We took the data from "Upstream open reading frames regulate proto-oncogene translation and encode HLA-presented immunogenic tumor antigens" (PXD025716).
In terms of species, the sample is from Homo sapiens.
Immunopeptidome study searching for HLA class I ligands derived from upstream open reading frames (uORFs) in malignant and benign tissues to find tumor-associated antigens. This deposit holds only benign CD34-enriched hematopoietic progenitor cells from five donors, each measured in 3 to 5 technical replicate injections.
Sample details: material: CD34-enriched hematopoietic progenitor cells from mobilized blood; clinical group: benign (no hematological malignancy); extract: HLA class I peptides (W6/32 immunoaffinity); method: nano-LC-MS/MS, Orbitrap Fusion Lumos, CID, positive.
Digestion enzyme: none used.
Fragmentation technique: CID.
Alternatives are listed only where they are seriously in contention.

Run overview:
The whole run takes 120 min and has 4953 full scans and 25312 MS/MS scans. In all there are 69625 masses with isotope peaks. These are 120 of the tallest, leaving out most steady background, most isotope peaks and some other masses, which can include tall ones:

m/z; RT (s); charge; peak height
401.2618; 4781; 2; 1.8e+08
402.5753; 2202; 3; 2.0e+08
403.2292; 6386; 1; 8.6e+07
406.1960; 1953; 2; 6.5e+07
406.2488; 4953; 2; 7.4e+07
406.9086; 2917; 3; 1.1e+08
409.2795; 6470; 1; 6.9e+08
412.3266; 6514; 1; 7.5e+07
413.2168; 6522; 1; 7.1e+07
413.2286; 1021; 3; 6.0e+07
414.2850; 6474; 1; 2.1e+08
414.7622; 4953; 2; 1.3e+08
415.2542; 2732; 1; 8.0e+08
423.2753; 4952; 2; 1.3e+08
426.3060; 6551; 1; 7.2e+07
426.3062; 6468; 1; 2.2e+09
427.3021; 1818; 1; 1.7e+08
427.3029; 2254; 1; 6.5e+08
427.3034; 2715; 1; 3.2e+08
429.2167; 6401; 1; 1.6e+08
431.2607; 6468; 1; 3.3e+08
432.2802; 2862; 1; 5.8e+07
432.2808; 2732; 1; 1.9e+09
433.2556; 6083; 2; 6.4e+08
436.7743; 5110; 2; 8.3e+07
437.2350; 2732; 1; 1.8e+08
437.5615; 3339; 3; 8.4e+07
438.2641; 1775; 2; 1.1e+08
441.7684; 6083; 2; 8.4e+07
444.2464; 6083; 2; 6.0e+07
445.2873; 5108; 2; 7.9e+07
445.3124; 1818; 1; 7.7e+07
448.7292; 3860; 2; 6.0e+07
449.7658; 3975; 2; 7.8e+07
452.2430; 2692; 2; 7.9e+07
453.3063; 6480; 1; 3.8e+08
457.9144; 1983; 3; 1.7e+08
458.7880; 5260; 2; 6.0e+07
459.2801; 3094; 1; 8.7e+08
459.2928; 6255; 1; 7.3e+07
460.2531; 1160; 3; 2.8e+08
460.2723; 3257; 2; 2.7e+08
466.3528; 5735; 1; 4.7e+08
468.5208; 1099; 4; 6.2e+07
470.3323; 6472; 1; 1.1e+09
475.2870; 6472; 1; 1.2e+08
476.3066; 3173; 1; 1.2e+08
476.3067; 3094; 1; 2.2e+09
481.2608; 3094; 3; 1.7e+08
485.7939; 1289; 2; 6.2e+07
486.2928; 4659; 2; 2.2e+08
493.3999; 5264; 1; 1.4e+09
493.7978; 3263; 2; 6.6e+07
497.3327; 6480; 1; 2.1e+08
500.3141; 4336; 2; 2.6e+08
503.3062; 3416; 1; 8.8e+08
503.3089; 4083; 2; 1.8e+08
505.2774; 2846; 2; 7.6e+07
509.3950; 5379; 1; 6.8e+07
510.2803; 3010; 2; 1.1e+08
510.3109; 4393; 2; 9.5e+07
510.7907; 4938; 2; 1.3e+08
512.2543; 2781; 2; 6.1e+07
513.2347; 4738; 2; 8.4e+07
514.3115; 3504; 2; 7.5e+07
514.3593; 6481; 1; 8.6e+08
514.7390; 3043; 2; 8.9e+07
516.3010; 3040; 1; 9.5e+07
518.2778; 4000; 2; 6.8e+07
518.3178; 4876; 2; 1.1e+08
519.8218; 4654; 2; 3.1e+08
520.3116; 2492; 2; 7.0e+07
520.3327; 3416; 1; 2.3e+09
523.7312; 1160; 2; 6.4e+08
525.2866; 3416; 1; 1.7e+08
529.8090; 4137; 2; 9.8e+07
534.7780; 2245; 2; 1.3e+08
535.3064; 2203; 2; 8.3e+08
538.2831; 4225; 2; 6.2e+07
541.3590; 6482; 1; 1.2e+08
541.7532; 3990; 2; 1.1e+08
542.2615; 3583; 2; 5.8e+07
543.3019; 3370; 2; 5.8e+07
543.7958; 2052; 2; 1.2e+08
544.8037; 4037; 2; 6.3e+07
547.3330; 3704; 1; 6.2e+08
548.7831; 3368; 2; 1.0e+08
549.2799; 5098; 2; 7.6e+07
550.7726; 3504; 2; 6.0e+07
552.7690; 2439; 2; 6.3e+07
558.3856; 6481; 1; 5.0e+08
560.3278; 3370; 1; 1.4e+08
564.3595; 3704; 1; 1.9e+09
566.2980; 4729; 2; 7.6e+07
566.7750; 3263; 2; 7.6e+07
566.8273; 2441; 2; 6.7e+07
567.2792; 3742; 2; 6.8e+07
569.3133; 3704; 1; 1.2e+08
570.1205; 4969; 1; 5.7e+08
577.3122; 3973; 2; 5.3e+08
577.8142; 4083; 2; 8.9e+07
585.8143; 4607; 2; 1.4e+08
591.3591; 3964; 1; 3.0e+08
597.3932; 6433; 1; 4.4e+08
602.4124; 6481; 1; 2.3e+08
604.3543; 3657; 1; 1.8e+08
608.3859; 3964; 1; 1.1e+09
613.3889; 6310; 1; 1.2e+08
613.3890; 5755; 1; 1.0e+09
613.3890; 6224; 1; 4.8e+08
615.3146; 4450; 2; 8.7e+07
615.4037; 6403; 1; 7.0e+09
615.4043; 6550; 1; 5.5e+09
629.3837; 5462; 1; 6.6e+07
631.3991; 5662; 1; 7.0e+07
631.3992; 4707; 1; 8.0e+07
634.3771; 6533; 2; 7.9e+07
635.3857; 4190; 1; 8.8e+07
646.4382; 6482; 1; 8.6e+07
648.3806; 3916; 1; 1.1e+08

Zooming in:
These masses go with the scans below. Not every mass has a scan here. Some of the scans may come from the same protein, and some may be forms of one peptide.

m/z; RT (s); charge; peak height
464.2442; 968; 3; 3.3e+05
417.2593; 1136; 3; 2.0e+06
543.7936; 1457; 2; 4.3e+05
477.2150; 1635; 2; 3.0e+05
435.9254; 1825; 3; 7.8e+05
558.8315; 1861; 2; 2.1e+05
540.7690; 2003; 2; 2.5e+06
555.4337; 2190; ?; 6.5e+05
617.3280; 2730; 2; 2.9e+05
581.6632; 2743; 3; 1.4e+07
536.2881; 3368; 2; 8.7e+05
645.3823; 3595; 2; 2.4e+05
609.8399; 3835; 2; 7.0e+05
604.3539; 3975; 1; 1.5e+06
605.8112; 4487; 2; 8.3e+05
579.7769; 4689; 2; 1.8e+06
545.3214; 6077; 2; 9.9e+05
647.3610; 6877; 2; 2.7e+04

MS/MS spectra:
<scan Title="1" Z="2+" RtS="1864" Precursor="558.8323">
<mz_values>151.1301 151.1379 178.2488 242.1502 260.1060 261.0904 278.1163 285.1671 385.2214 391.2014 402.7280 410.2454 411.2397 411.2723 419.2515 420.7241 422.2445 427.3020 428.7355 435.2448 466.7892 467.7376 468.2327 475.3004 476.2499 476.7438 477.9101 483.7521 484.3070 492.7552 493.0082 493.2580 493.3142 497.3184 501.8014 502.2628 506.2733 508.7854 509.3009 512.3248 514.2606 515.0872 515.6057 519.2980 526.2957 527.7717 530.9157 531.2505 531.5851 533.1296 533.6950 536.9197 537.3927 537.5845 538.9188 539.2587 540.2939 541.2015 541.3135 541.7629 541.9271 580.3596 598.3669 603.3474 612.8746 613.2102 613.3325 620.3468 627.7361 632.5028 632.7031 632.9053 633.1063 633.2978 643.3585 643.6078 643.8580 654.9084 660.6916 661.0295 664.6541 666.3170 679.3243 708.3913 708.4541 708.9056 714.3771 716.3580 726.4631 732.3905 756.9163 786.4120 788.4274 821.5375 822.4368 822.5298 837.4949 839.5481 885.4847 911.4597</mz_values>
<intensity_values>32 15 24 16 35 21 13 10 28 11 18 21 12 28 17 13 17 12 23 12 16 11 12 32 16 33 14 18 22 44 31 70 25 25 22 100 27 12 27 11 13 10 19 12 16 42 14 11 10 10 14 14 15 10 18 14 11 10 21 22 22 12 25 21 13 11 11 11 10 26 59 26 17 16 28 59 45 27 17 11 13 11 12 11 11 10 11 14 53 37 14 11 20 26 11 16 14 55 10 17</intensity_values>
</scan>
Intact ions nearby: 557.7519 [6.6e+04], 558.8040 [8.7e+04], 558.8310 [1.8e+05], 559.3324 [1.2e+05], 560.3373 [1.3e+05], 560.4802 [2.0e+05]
Proposed peptides:
1) QRIVTKLQM [99%]
Peak assignments:
- 260.11: y2-18
- 261.09: y2-17
- 278.12: y2
- 285.17: b2
- 391.20: y3
- 411.27: b7-18^2
- 475.30: b8-18^2
- 484.31: b8^2
- 497.32: b4
- 519.30: y4
- 580.36: b5-18
- 598.37: b5
- 620.35: y5
- 708.45: b6-18
- 726.46: b6
- 821.54: b7-18
- 839.55: b7

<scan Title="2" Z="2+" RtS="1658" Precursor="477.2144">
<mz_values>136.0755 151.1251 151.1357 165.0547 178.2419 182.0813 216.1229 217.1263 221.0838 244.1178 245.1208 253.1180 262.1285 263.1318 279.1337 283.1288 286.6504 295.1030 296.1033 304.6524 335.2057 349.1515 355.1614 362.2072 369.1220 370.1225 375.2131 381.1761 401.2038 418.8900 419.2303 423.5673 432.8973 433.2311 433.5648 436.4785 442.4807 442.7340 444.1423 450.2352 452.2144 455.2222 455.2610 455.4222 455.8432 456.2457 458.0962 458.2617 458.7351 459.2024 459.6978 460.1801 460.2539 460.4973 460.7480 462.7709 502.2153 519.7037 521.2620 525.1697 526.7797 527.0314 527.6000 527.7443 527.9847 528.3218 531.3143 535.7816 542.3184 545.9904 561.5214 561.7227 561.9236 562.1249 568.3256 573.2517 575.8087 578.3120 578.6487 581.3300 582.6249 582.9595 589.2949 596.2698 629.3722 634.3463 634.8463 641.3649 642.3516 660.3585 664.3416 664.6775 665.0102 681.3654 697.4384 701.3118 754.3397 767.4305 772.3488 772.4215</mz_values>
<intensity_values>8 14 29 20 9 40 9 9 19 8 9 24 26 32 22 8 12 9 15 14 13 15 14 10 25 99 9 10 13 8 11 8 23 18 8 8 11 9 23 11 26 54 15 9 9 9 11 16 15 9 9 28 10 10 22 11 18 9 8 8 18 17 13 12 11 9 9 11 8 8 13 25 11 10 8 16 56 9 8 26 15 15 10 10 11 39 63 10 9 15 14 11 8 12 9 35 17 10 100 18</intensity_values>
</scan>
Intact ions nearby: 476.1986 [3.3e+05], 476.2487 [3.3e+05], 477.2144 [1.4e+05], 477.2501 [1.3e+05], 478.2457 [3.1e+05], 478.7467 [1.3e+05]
Proposed peptides:
1) EEVGSAGAAY [99%]
Peak assignments:
- 136.08: immonium Y
- 182.08: y1
- 253.12: y2
- 381.18: y4
- 452.21: y5
- 502.22: b5
- 573.25: b6
- 596.27: y7
- 701.31: b8
- 754.34: b9-18
- 772.35: b9

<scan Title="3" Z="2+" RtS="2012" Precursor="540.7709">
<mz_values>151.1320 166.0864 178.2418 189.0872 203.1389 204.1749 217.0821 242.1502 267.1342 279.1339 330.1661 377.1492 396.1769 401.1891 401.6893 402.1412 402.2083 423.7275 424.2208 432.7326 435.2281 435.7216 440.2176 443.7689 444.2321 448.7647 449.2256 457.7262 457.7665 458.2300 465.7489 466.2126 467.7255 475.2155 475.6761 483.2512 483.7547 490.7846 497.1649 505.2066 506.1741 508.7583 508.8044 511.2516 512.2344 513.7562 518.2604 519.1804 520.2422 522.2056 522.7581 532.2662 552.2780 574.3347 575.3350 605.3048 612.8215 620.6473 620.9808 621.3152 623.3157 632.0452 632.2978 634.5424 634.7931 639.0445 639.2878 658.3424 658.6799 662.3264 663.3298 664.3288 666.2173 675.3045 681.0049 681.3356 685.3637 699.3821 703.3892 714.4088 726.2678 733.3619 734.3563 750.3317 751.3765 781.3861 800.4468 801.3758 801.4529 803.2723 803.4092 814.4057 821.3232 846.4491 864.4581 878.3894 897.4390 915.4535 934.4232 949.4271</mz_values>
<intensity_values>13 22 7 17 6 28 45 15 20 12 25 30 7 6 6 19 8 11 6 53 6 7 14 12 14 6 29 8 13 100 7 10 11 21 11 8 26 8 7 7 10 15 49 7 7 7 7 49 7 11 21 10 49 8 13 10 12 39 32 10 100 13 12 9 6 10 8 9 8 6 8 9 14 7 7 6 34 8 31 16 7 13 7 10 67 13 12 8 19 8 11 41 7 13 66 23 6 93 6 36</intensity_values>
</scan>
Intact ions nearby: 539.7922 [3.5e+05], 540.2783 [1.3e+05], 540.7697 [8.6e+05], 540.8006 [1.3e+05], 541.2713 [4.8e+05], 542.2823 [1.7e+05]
Proposed peptides:
1) SELQARETF [99%]
Peak assignments:
- 166.09: y1
- 189.09: a2
- 217.08: b2
- 242.15: int. LQ
- 267.13: y2
- 330.17: b3
- 396.18: y3
- 423.73: y7-18^2
- 424.22: y7-17^2
- 432.73: y7^2
- 440.22: b4-18
- 449.23: b8-18^2
- 458.23: b4
- 511.25: b5-18
- 512.23: b5-17
- 552.28: y4
- 605.30: y5-18
- 623.32: y5
- 685.36: b6
- 733.36: y6-18
- 751.38: y6
- 814.41: b7
- 846.45: y7-18
- 864.46: y7
- 897.44: b8-18
- 915.45: b8

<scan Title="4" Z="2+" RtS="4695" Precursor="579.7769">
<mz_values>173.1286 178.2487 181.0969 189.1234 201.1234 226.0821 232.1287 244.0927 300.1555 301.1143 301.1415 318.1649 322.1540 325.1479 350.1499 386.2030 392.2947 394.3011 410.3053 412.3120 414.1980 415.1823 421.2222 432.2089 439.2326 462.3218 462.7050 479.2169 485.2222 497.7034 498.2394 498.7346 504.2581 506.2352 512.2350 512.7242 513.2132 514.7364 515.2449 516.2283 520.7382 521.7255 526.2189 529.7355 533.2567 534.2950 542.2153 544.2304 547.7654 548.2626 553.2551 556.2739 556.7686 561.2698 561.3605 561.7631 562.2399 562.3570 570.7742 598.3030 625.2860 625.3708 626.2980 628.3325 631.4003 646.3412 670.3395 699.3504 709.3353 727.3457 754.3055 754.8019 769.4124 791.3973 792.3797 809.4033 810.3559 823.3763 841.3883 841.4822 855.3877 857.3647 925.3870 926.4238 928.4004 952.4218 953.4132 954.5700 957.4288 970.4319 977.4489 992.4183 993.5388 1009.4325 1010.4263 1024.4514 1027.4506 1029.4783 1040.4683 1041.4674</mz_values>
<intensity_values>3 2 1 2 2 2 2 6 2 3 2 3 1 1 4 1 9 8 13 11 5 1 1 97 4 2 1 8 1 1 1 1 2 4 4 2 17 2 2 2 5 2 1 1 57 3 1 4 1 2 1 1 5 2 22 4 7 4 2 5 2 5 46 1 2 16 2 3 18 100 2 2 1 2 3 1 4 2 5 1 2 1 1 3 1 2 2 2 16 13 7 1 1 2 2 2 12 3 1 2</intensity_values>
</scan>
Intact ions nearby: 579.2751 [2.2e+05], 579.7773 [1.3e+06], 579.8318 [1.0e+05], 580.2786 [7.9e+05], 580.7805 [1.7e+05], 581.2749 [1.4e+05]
Proposed peptides:
1) YWYLTNEGI [99%]
Peak assignments:
- 189.12: y2
- 226.08: int. NE-18
- 244.09: int. NE
- 300.16: y3-18
- 301.11: int. NEG
- 318.16: y3
- 322.15: a2
- 350.15: b2
- 414.20: y4-18
- 415.18: y4-17
- 432.21: y4
- 485.22: a3
- 513.21: b3
- 515.24: y5-18
- 516.23: y5-17
- 533.26: y5
- 570.77: parent-18^2
- 598.30: a4
- 626.30: b4
- 628.33: y6-18
- 646.34: y6
- 699.35: a5
- 709.34: b5-18
- 727.35: b5
- 791.40: y7-18
- 792.38: y7-17
- 809.40: y7
- 823.38: b6-18
- 841.39: b6
- 952.42: b7-18
- 953.41: b7-17
- 970.43: b7
- 1009.43: b8-18
- 1010.43: b8-17
- 1027.45: b8

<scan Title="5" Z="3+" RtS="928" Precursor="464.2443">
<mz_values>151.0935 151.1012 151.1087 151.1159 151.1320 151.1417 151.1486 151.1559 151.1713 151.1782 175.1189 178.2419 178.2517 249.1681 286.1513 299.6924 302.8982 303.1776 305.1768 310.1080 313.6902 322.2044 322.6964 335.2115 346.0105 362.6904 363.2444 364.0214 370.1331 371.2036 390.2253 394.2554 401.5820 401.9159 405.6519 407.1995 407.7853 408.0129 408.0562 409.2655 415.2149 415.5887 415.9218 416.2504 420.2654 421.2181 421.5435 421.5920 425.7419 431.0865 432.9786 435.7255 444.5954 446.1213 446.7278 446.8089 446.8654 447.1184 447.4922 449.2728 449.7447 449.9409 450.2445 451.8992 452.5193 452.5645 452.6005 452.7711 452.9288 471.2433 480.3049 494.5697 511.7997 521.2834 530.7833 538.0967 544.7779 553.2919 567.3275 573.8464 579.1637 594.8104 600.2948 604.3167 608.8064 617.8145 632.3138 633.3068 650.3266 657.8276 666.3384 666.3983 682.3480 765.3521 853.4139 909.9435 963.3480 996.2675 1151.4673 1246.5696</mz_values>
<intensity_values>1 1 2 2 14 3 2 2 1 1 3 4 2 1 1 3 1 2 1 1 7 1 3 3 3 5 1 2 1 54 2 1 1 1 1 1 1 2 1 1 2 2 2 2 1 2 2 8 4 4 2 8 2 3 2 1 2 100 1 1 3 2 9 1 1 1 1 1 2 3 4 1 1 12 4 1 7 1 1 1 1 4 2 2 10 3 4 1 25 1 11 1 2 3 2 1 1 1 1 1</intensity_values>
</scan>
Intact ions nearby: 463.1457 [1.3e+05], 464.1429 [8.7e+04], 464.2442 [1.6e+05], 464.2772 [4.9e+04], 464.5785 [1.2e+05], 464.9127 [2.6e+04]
Proposed peptides:
1) RRLAEDEAFQR [99%]
Peak assignments:
- 175.12: y1
- 249.17: b4^2
- 286.15: y2-17
- 303.18: y2
- 305.18: b5-17^2
- 313.69: b5^2
- 362.69: b6-17^2
- 371.20: b6^2
- 409.27: b3-17
- 435.73: b7^2
- 450.24: y3
- 471.24: b8^2
- 480.30: b4-17
- 521.28: y4
- 544.78: b9^2
- 600.29: b10-17^2
- 608.81: b10^2
- 617.81: y10^2
- 632.31: y5-18
- 650.33: y5
- 765.35: y6
- 853.41: b7-17

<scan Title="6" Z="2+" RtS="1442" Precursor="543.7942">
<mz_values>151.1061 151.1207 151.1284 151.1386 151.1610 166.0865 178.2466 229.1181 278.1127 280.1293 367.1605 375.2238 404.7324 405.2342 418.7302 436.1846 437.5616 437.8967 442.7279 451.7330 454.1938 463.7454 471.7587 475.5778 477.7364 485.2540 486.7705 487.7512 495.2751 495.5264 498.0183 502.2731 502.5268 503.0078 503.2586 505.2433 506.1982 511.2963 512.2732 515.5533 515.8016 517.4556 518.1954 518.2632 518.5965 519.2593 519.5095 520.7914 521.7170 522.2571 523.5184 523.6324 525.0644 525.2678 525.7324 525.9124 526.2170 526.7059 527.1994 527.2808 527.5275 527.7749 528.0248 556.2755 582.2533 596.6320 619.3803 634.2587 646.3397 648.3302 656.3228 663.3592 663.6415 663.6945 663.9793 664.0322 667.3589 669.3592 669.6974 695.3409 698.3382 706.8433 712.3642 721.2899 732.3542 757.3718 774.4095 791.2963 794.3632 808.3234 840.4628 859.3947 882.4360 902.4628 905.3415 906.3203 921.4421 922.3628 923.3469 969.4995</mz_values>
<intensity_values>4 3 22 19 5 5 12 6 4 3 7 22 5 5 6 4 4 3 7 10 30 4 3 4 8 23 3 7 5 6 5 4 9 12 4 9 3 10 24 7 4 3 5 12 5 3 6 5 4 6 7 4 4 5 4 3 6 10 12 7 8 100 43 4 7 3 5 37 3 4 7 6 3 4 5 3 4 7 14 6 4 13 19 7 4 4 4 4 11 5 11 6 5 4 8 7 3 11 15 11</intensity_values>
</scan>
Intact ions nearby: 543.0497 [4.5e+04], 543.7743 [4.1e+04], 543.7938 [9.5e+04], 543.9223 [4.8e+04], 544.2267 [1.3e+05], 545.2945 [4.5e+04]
Proposed peptides:
1) ALQQDGVKEV [90%]
Peak assignments:
- 229.12: y2-18
- 375.22: y3
- 442.73: y8-18^2
- 451.73: y8^2
- 485.25: b9^2
- 556.28: b5
- 646.34: y6
- 695.34: b7-17
- 712.36: b7
- 757.37: y7-17
- 774.41: y7
- 840.46: b8
- 902.46: y8
- 969.50: b9
Likely also present: NYNNQSSNF (2+, m/z 544.23): y1 166.09, b2 278.11, y2 280.13, y3 367.16, y4 454.19, b4 506.20, y5 582.25, b5 634.26, b6 721.29, b7 808.32, b8 922.36

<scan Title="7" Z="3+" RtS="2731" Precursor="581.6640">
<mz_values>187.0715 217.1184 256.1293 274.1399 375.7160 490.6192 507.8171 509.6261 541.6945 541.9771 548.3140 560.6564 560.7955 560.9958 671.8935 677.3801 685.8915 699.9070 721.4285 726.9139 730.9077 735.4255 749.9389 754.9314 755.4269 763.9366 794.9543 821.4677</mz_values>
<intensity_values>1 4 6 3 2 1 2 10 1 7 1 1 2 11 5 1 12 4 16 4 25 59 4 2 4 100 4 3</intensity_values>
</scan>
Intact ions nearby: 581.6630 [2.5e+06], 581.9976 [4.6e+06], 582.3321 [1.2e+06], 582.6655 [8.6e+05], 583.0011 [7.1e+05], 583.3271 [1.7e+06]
Proposed peptides: no reliable match

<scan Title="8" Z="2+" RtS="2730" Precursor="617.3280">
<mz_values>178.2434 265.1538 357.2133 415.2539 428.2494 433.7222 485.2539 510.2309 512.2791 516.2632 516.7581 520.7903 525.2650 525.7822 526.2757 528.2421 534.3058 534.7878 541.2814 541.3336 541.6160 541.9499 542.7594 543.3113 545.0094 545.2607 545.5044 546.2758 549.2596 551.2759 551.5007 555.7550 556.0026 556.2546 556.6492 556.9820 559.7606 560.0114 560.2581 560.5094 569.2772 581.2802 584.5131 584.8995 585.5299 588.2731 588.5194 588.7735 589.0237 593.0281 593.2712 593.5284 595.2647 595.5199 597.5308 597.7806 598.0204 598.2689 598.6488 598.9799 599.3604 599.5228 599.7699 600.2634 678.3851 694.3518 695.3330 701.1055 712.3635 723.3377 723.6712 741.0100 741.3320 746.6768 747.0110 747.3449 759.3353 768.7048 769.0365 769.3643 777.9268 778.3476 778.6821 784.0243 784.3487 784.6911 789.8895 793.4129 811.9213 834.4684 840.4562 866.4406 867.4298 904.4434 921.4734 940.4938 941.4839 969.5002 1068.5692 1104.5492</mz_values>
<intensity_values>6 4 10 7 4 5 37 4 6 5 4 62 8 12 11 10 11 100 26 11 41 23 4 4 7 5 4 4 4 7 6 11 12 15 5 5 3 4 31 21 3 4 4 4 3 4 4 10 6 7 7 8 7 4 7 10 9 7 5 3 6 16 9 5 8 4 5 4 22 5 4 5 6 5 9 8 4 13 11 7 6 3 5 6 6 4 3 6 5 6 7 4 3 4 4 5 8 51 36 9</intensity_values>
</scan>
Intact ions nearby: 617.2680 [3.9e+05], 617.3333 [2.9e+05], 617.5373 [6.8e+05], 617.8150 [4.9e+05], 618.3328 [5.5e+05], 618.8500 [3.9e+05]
Relative to scan 6, this peptide measures about 147.07 Da heavier. Recurring here: that scan's b7, b8, b9 and b9^2. Moved by the same mass, divided by the ion's charge: scan 6's y6 to 793.41 (y7 here), y7 to 921.47 (y8 here), y8^2 to 525.27 (y9^2 here).
Proposed peptides:
1) ALQQDGVKEVF [99%]
Peak assignments:
- 265.15: y2
- 357.21: int. VKE
- 485.25: b9^2
- 516.26: y9-18^2
- 516.76: y9-17^2
- 525.27: y9^2
- 525.78: b10-18^2
- 526.28: b10-17^2
- 534.79: b10^2
- 678.39: y6
- 694.35: b7-18
- 695.33: b7-17
- 712.36: b7
- 793.41: y7
- 840.46: b8
- 904.44: y8-17
- 921.47: y8
- 969.50: b9
- 1068.57: b10

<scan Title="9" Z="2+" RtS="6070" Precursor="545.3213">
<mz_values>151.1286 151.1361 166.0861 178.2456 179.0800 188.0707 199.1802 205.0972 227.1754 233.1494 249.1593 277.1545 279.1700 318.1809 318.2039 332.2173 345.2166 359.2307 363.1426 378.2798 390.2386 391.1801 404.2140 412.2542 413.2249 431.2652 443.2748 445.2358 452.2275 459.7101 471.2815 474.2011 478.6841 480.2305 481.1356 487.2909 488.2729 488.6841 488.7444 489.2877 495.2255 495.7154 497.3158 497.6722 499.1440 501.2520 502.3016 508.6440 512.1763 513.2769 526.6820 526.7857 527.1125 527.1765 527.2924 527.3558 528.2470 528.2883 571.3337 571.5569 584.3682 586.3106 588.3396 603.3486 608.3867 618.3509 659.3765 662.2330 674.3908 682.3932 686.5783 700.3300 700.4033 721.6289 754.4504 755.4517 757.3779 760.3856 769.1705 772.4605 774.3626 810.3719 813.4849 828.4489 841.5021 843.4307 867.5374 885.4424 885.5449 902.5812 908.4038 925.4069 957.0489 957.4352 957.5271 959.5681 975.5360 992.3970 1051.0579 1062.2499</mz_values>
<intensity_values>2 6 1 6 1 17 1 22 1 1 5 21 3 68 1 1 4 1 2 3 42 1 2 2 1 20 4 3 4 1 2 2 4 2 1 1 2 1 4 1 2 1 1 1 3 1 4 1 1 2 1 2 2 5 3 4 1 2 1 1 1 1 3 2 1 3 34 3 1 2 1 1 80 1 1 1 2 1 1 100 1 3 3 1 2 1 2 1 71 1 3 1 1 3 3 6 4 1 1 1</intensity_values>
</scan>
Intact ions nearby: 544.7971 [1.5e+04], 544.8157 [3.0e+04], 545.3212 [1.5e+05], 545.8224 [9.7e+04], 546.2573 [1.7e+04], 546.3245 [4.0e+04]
Proposed peptides:
1) IYIPTAILW [99%]
Peak assignments:
- 199.18: int. IL-28
- 205.10: y1
- 227.18: int. IL
- 249.16: a2
- 277.15: b2
- 318.18: y2
- 390.24: b3
- 431.27: y3
- 487.29: b4
- 502.30: y4
- 588.34: b5
- 603.35: y5
- 659.38: b6
- 682.39: y6-18
- 700.40: y6
- 754.45: b7-18
- 772.46: b7
- 813.48: y7
- 867.54: b8-18
- 885.54: b8

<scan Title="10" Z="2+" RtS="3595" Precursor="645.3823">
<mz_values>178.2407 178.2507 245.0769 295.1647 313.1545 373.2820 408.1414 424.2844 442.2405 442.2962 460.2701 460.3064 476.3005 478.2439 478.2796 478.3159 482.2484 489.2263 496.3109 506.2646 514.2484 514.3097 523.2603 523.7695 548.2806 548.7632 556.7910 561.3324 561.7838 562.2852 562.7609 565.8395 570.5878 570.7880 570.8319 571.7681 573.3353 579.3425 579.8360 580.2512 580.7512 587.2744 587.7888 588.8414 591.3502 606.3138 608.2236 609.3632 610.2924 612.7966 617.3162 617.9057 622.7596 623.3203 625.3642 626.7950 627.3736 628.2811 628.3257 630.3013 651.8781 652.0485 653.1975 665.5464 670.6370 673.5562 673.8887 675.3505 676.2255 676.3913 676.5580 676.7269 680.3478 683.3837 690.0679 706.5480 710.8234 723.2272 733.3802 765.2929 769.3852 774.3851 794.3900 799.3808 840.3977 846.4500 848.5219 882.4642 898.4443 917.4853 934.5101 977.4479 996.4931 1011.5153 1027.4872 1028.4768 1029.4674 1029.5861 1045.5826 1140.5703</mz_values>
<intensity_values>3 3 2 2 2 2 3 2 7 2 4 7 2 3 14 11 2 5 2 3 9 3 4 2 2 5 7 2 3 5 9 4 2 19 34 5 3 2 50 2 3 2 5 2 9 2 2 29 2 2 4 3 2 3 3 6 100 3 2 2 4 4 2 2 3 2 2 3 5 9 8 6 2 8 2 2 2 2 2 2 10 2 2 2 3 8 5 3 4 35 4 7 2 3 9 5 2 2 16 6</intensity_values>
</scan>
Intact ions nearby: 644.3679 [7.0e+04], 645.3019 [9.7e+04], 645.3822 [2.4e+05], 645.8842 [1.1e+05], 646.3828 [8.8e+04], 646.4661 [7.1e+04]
Proposed peptides:
1) GRLDLQYAKLL [99%]
Peak assignments:
- 373.28: y3
- 442.24: b4
- 570.83: b10-18^2
- 579.84: b10^2
- 683.38: b6
- 846.45: b7
- 848.52: y7
- 917.49: b8
- 1045.58: b9

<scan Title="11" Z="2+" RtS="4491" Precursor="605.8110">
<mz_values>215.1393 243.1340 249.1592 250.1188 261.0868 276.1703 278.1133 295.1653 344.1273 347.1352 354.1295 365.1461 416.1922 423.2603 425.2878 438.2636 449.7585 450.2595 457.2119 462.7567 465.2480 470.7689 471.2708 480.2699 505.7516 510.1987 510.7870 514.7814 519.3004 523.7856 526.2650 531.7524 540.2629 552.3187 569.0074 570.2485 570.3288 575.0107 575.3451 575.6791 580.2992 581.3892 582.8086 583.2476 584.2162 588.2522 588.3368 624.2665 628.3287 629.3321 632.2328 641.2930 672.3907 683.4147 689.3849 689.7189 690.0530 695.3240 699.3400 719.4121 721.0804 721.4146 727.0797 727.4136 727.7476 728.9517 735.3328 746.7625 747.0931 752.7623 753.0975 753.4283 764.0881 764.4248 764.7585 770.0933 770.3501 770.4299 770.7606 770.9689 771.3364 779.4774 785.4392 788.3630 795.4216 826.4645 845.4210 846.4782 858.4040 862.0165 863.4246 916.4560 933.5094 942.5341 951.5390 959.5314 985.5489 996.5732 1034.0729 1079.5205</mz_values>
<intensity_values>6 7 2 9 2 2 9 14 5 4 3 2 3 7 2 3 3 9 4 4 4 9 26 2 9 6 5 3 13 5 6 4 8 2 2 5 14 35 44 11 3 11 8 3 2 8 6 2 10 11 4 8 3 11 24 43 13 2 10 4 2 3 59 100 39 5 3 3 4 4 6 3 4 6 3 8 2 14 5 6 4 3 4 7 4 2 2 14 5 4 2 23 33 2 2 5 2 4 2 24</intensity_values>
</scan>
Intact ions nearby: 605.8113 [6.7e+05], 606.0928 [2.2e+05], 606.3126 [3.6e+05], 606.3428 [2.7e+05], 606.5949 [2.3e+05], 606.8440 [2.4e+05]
Proposed peptides:
1) NYSYIFKYI [99%]
Peak assignments:
- 250.12: a2
- 261.09: b2-17
- 278.11: b2
- 295.17: y2
- 347.14: b3-18
- 365.15: b3
- 423.26: y3
- 510.20: b4-18
- 531.75: b8-17^2
- 540.26: b8^2
- 552.32: y4-18
- 570.33: y4
- 624.27: b5-17
- 641.29: b5
- 683.41: y5
- 770.35: b6-18
- 771.34: b6-17
- 788.36: b6
- 846.48: y6
- 916.46: b7
- 933.51: y7
- 1079.52: b8

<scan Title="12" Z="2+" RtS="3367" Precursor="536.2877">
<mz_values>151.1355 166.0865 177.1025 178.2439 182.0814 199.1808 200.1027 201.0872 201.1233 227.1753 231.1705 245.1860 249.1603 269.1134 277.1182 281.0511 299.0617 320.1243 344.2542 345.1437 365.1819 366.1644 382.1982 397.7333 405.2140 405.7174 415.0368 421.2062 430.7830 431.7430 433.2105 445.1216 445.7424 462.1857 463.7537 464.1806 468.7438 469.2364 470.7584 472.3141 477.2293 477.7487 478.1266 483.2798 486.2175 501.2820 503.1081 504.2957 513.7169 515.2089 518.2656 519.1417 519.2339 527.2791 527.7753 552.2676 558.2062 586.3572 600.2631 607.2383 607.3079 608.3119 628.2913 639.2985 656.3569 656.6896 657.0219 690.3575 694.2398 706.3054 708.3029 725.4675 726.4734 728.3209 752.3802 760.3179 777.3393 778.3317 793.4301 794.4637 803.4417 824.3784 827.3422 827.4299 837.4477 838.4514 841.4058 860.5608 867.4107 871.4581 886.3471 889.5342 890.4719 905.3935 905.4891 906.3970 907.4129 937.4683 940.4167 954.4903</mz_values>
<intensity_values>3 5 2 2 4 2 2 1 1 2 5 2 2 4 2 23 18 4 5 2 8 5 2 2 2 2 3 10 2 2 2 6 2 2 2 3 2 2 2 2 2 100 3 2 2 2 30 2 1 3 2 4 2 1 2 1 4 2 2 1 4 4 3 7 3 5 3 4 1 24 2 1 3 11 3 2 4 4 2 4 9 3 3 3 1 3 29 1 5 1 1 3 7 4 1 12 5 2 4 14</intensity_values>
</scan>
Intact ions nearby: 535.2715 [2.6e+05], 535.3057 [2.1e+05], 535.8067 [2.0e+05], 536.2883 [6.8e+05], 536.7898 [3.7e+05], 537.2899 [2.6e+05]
Proposed peptides:
1) IQDENQLLV [99%]
Peak assignments:
- 231.17: y2
- 344.25: y3
- 472.31: y4
- 486.22: b4
- 527.28: parent-18^2
- 527.78: parent-17^2
- 586.36: y5
- 600.26: b5
- 728.32: b6
- 824.38: b7-17
- 841.41: b7
- 937.47: b8-17
- 954.49: b8
Likely also present: GFDLSEEKF (2+, m/z 536.25): y1 166.09, b3 320.12, b4 433.21, y4 552.27, y5 639.30, y6 752.38, b7 778.33, y7 867.41

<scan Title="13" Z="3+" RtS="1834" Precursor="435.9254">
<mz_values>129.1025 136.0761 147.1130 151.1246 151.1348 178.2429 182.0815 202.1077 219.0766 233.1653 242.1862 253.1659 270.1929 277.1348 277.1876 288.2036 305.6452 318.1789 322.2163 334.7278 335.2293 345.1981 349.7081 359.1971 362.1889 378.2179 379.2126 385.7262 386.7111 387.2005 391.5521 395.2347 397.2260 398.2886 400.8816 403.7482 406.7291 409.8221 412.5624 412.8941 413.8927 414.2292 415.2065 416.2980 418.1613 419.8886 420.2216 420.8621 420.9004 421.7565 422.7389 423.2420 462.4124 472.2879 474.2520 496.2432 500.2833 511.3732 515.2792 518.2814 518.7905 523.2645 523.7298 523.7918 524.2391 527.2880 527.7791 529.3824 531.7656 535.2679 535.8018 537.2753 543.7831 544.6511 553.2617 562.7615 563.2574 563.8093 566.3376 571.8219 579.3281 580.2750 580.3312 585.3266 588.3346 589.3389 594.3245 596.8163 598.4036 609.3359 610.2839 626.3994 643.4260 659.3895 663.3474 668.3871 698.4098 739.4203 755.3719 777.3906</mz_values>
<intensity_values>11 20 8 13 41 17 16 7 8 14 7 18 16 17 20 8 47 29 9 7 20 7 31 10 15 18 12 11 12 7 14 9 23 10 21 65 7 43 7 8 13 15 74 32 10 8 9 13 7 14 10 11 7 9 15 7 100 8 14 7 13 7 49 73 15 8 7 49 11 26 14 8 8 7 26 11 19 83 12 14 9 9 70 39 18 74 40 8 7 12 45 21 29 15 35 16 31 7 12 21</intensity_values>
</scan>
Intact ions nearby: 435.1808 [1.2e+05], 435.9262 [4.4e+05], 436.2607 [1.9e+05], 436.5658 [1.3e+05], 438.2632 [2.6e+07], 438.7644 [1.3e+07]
Proposed peptides:
1) IRTEYNLRLK [99%]
Peak assignments:
- 129.10: y1-18
- 136.08: immonium Y
- 147.11: y1
- 242.19: y2-18
- 253.17: b2-17
- 270.19: b2
- 322.22: y5^2
- 387.20: int. RTE
- 395.23: y6-17^2
- 398.29: y3-18
- 403.75: y6^2
- 416.30: y3
- 472.29: a4
- 500.28: b4
- 511.37: y4-18
- 515.28: b8-17^2
- 518.79: y8^2
- 523.79: b8^2
- 529.38: y4
- 571.82: b9-17^2
- 580.33: b9^2
- 588.33: y9-17^2
- 626.40: y5-17
- 643.43: y5
- 663.35: b5
- 777.39: b6

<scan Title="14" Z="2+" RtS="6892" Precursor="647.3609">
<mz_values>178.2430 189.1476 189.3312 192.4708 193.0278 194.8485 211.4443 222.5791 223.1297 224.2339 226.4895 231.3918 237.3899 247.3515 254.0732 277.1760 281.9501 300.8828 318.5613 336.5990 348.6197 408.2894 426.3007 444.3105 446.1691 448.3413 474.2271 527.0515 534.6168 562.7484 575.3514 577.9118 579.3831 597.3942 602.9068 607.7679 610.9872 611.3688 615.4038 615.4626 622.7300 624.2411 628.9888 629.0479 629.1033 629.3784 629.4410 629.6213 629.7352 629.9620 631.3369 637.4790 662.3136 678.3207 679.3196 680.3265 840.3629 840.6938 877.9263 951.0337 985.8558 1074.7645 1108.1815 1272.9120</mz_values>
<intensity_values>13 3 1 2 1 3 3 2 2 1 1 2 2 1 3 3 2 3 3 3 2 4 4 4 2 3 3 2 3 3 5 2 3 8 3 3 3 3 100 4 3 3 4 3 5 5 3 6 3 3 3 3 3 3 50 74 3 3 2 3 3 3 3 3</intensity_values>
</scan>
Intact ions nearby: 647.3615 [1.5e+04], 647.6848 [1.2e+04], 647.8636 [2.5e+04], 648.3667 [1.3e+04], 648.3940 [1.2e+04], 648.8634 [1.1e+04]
Proposed peptides: none found

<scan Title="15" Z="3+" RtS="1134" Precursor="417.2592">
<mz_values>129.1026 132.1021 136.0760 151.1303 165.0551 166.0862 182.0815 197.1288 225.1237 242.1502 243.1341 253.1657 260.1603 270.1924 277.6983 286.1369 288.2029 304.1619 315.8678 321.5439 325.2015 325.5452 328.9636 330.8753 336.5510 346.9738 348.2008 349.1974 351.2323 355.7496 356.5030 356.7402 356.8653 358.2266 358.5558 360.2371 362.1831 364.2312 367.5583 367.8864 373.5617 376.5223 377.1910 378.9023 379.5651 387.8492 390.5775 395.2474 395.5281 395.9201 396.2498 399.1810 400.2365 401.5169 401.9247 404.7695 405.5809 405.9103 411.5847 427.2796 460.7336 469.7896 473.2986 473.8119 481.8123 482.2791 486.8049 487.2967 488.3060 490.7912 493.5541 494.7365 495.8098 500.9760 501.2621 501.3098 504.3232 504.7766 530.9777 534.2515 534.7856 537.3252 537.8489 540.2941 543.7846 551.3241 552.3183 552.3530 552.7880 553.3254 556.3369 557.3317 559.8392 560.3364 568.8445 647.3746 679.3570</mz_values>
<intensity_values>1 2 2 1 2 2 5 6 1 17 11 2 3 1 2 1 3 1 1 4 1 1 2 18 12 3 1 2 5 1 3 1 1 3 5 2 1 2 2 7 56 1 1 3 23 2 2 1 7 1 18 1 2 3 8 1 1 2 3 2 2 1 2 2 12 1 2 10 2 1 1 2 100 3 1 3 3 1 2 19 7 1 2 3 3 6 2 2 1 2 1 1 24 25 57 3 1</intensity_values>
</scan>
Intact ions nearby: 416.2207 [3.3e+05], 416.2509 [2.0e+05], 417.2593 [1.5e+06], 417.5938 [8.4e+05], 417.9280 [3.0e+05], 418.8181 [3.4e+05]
Proposed peptides:
1) LRKRWIHQL [99%]
Peak assignments:
- 132.10: y1
- 242.15: y2-18
- 243.13: y2-17
- 253.17: b2-17
- 260.16: y2
- 270.19: b2
- 277.70: b4^2
- 379.57: y8^3
- 411.58: parent-17^3
- 427.28: b6^2
- 482.28: y7-17^2
- 486.80: b7-18^2
- 487.30: b7-17^2
- 490.79: y7^2
- 495.81: b7^2
- 551.32: b8-17^2
- 559.84: b8^2
- 560.34: y8-17^2
- 568.84: y8^2
- 679.36: y5-17

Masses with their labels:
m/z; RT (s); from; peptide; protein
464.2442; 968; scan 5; RRLAEDEAFQR; PLEC
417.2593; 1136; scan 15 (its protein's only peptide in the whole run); LRKRWIHQL; BTK (rests on one peptide)
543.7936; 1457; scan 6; ALQQDGVKEV; RHOG
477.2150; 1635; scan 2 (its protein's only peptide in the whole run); EEVGSAGAAY; MCM3AP (rests on one peptide)
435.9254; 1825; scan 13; IRTEYNLRLK; PLEC
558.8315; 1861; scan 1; QRIVTKLQM; PLEC
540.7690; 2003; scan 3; SELQARETF; PLEC
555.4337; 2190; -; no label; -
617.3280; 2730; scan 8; ALQQDGVKEVF; RHOG
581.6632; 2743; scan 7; no label; -
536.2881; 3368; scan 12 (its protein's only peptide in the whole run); IQDENQLLV; STX11 (rests on one peptide)
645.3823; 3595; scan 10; GRLDLQYAKLL; PLEC
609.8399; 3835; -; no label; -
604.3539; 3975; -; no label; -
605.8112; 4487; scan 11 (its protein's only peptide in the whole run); NYSYIFKYI; RAB14 (rests on one peptide)
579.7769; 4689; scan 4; YWYLTNEGI; PLEC (or a close relative)
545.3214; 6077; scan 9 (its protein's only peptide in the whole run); IYIPTAILW; YIPF1 (rests on one peptide)
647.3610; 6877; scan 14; no label; -

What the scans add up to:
- Scans 1, 3, 4, 5, 10 and 13: 6 peptides of Plectin (PLEC, Q15149). These scans cover residues 71-79, 532-540, 621-630, 732-742, 2004-2014 and 3363-3371 of its 4684 residues. 1 of the peptides could also come from a close relative.
- Scans 6 and 8: 2 peptides of Rho-related GTP-binding protein RhoG (RHOG, P84095). These scans cover residues 159-169 of its 191 residues.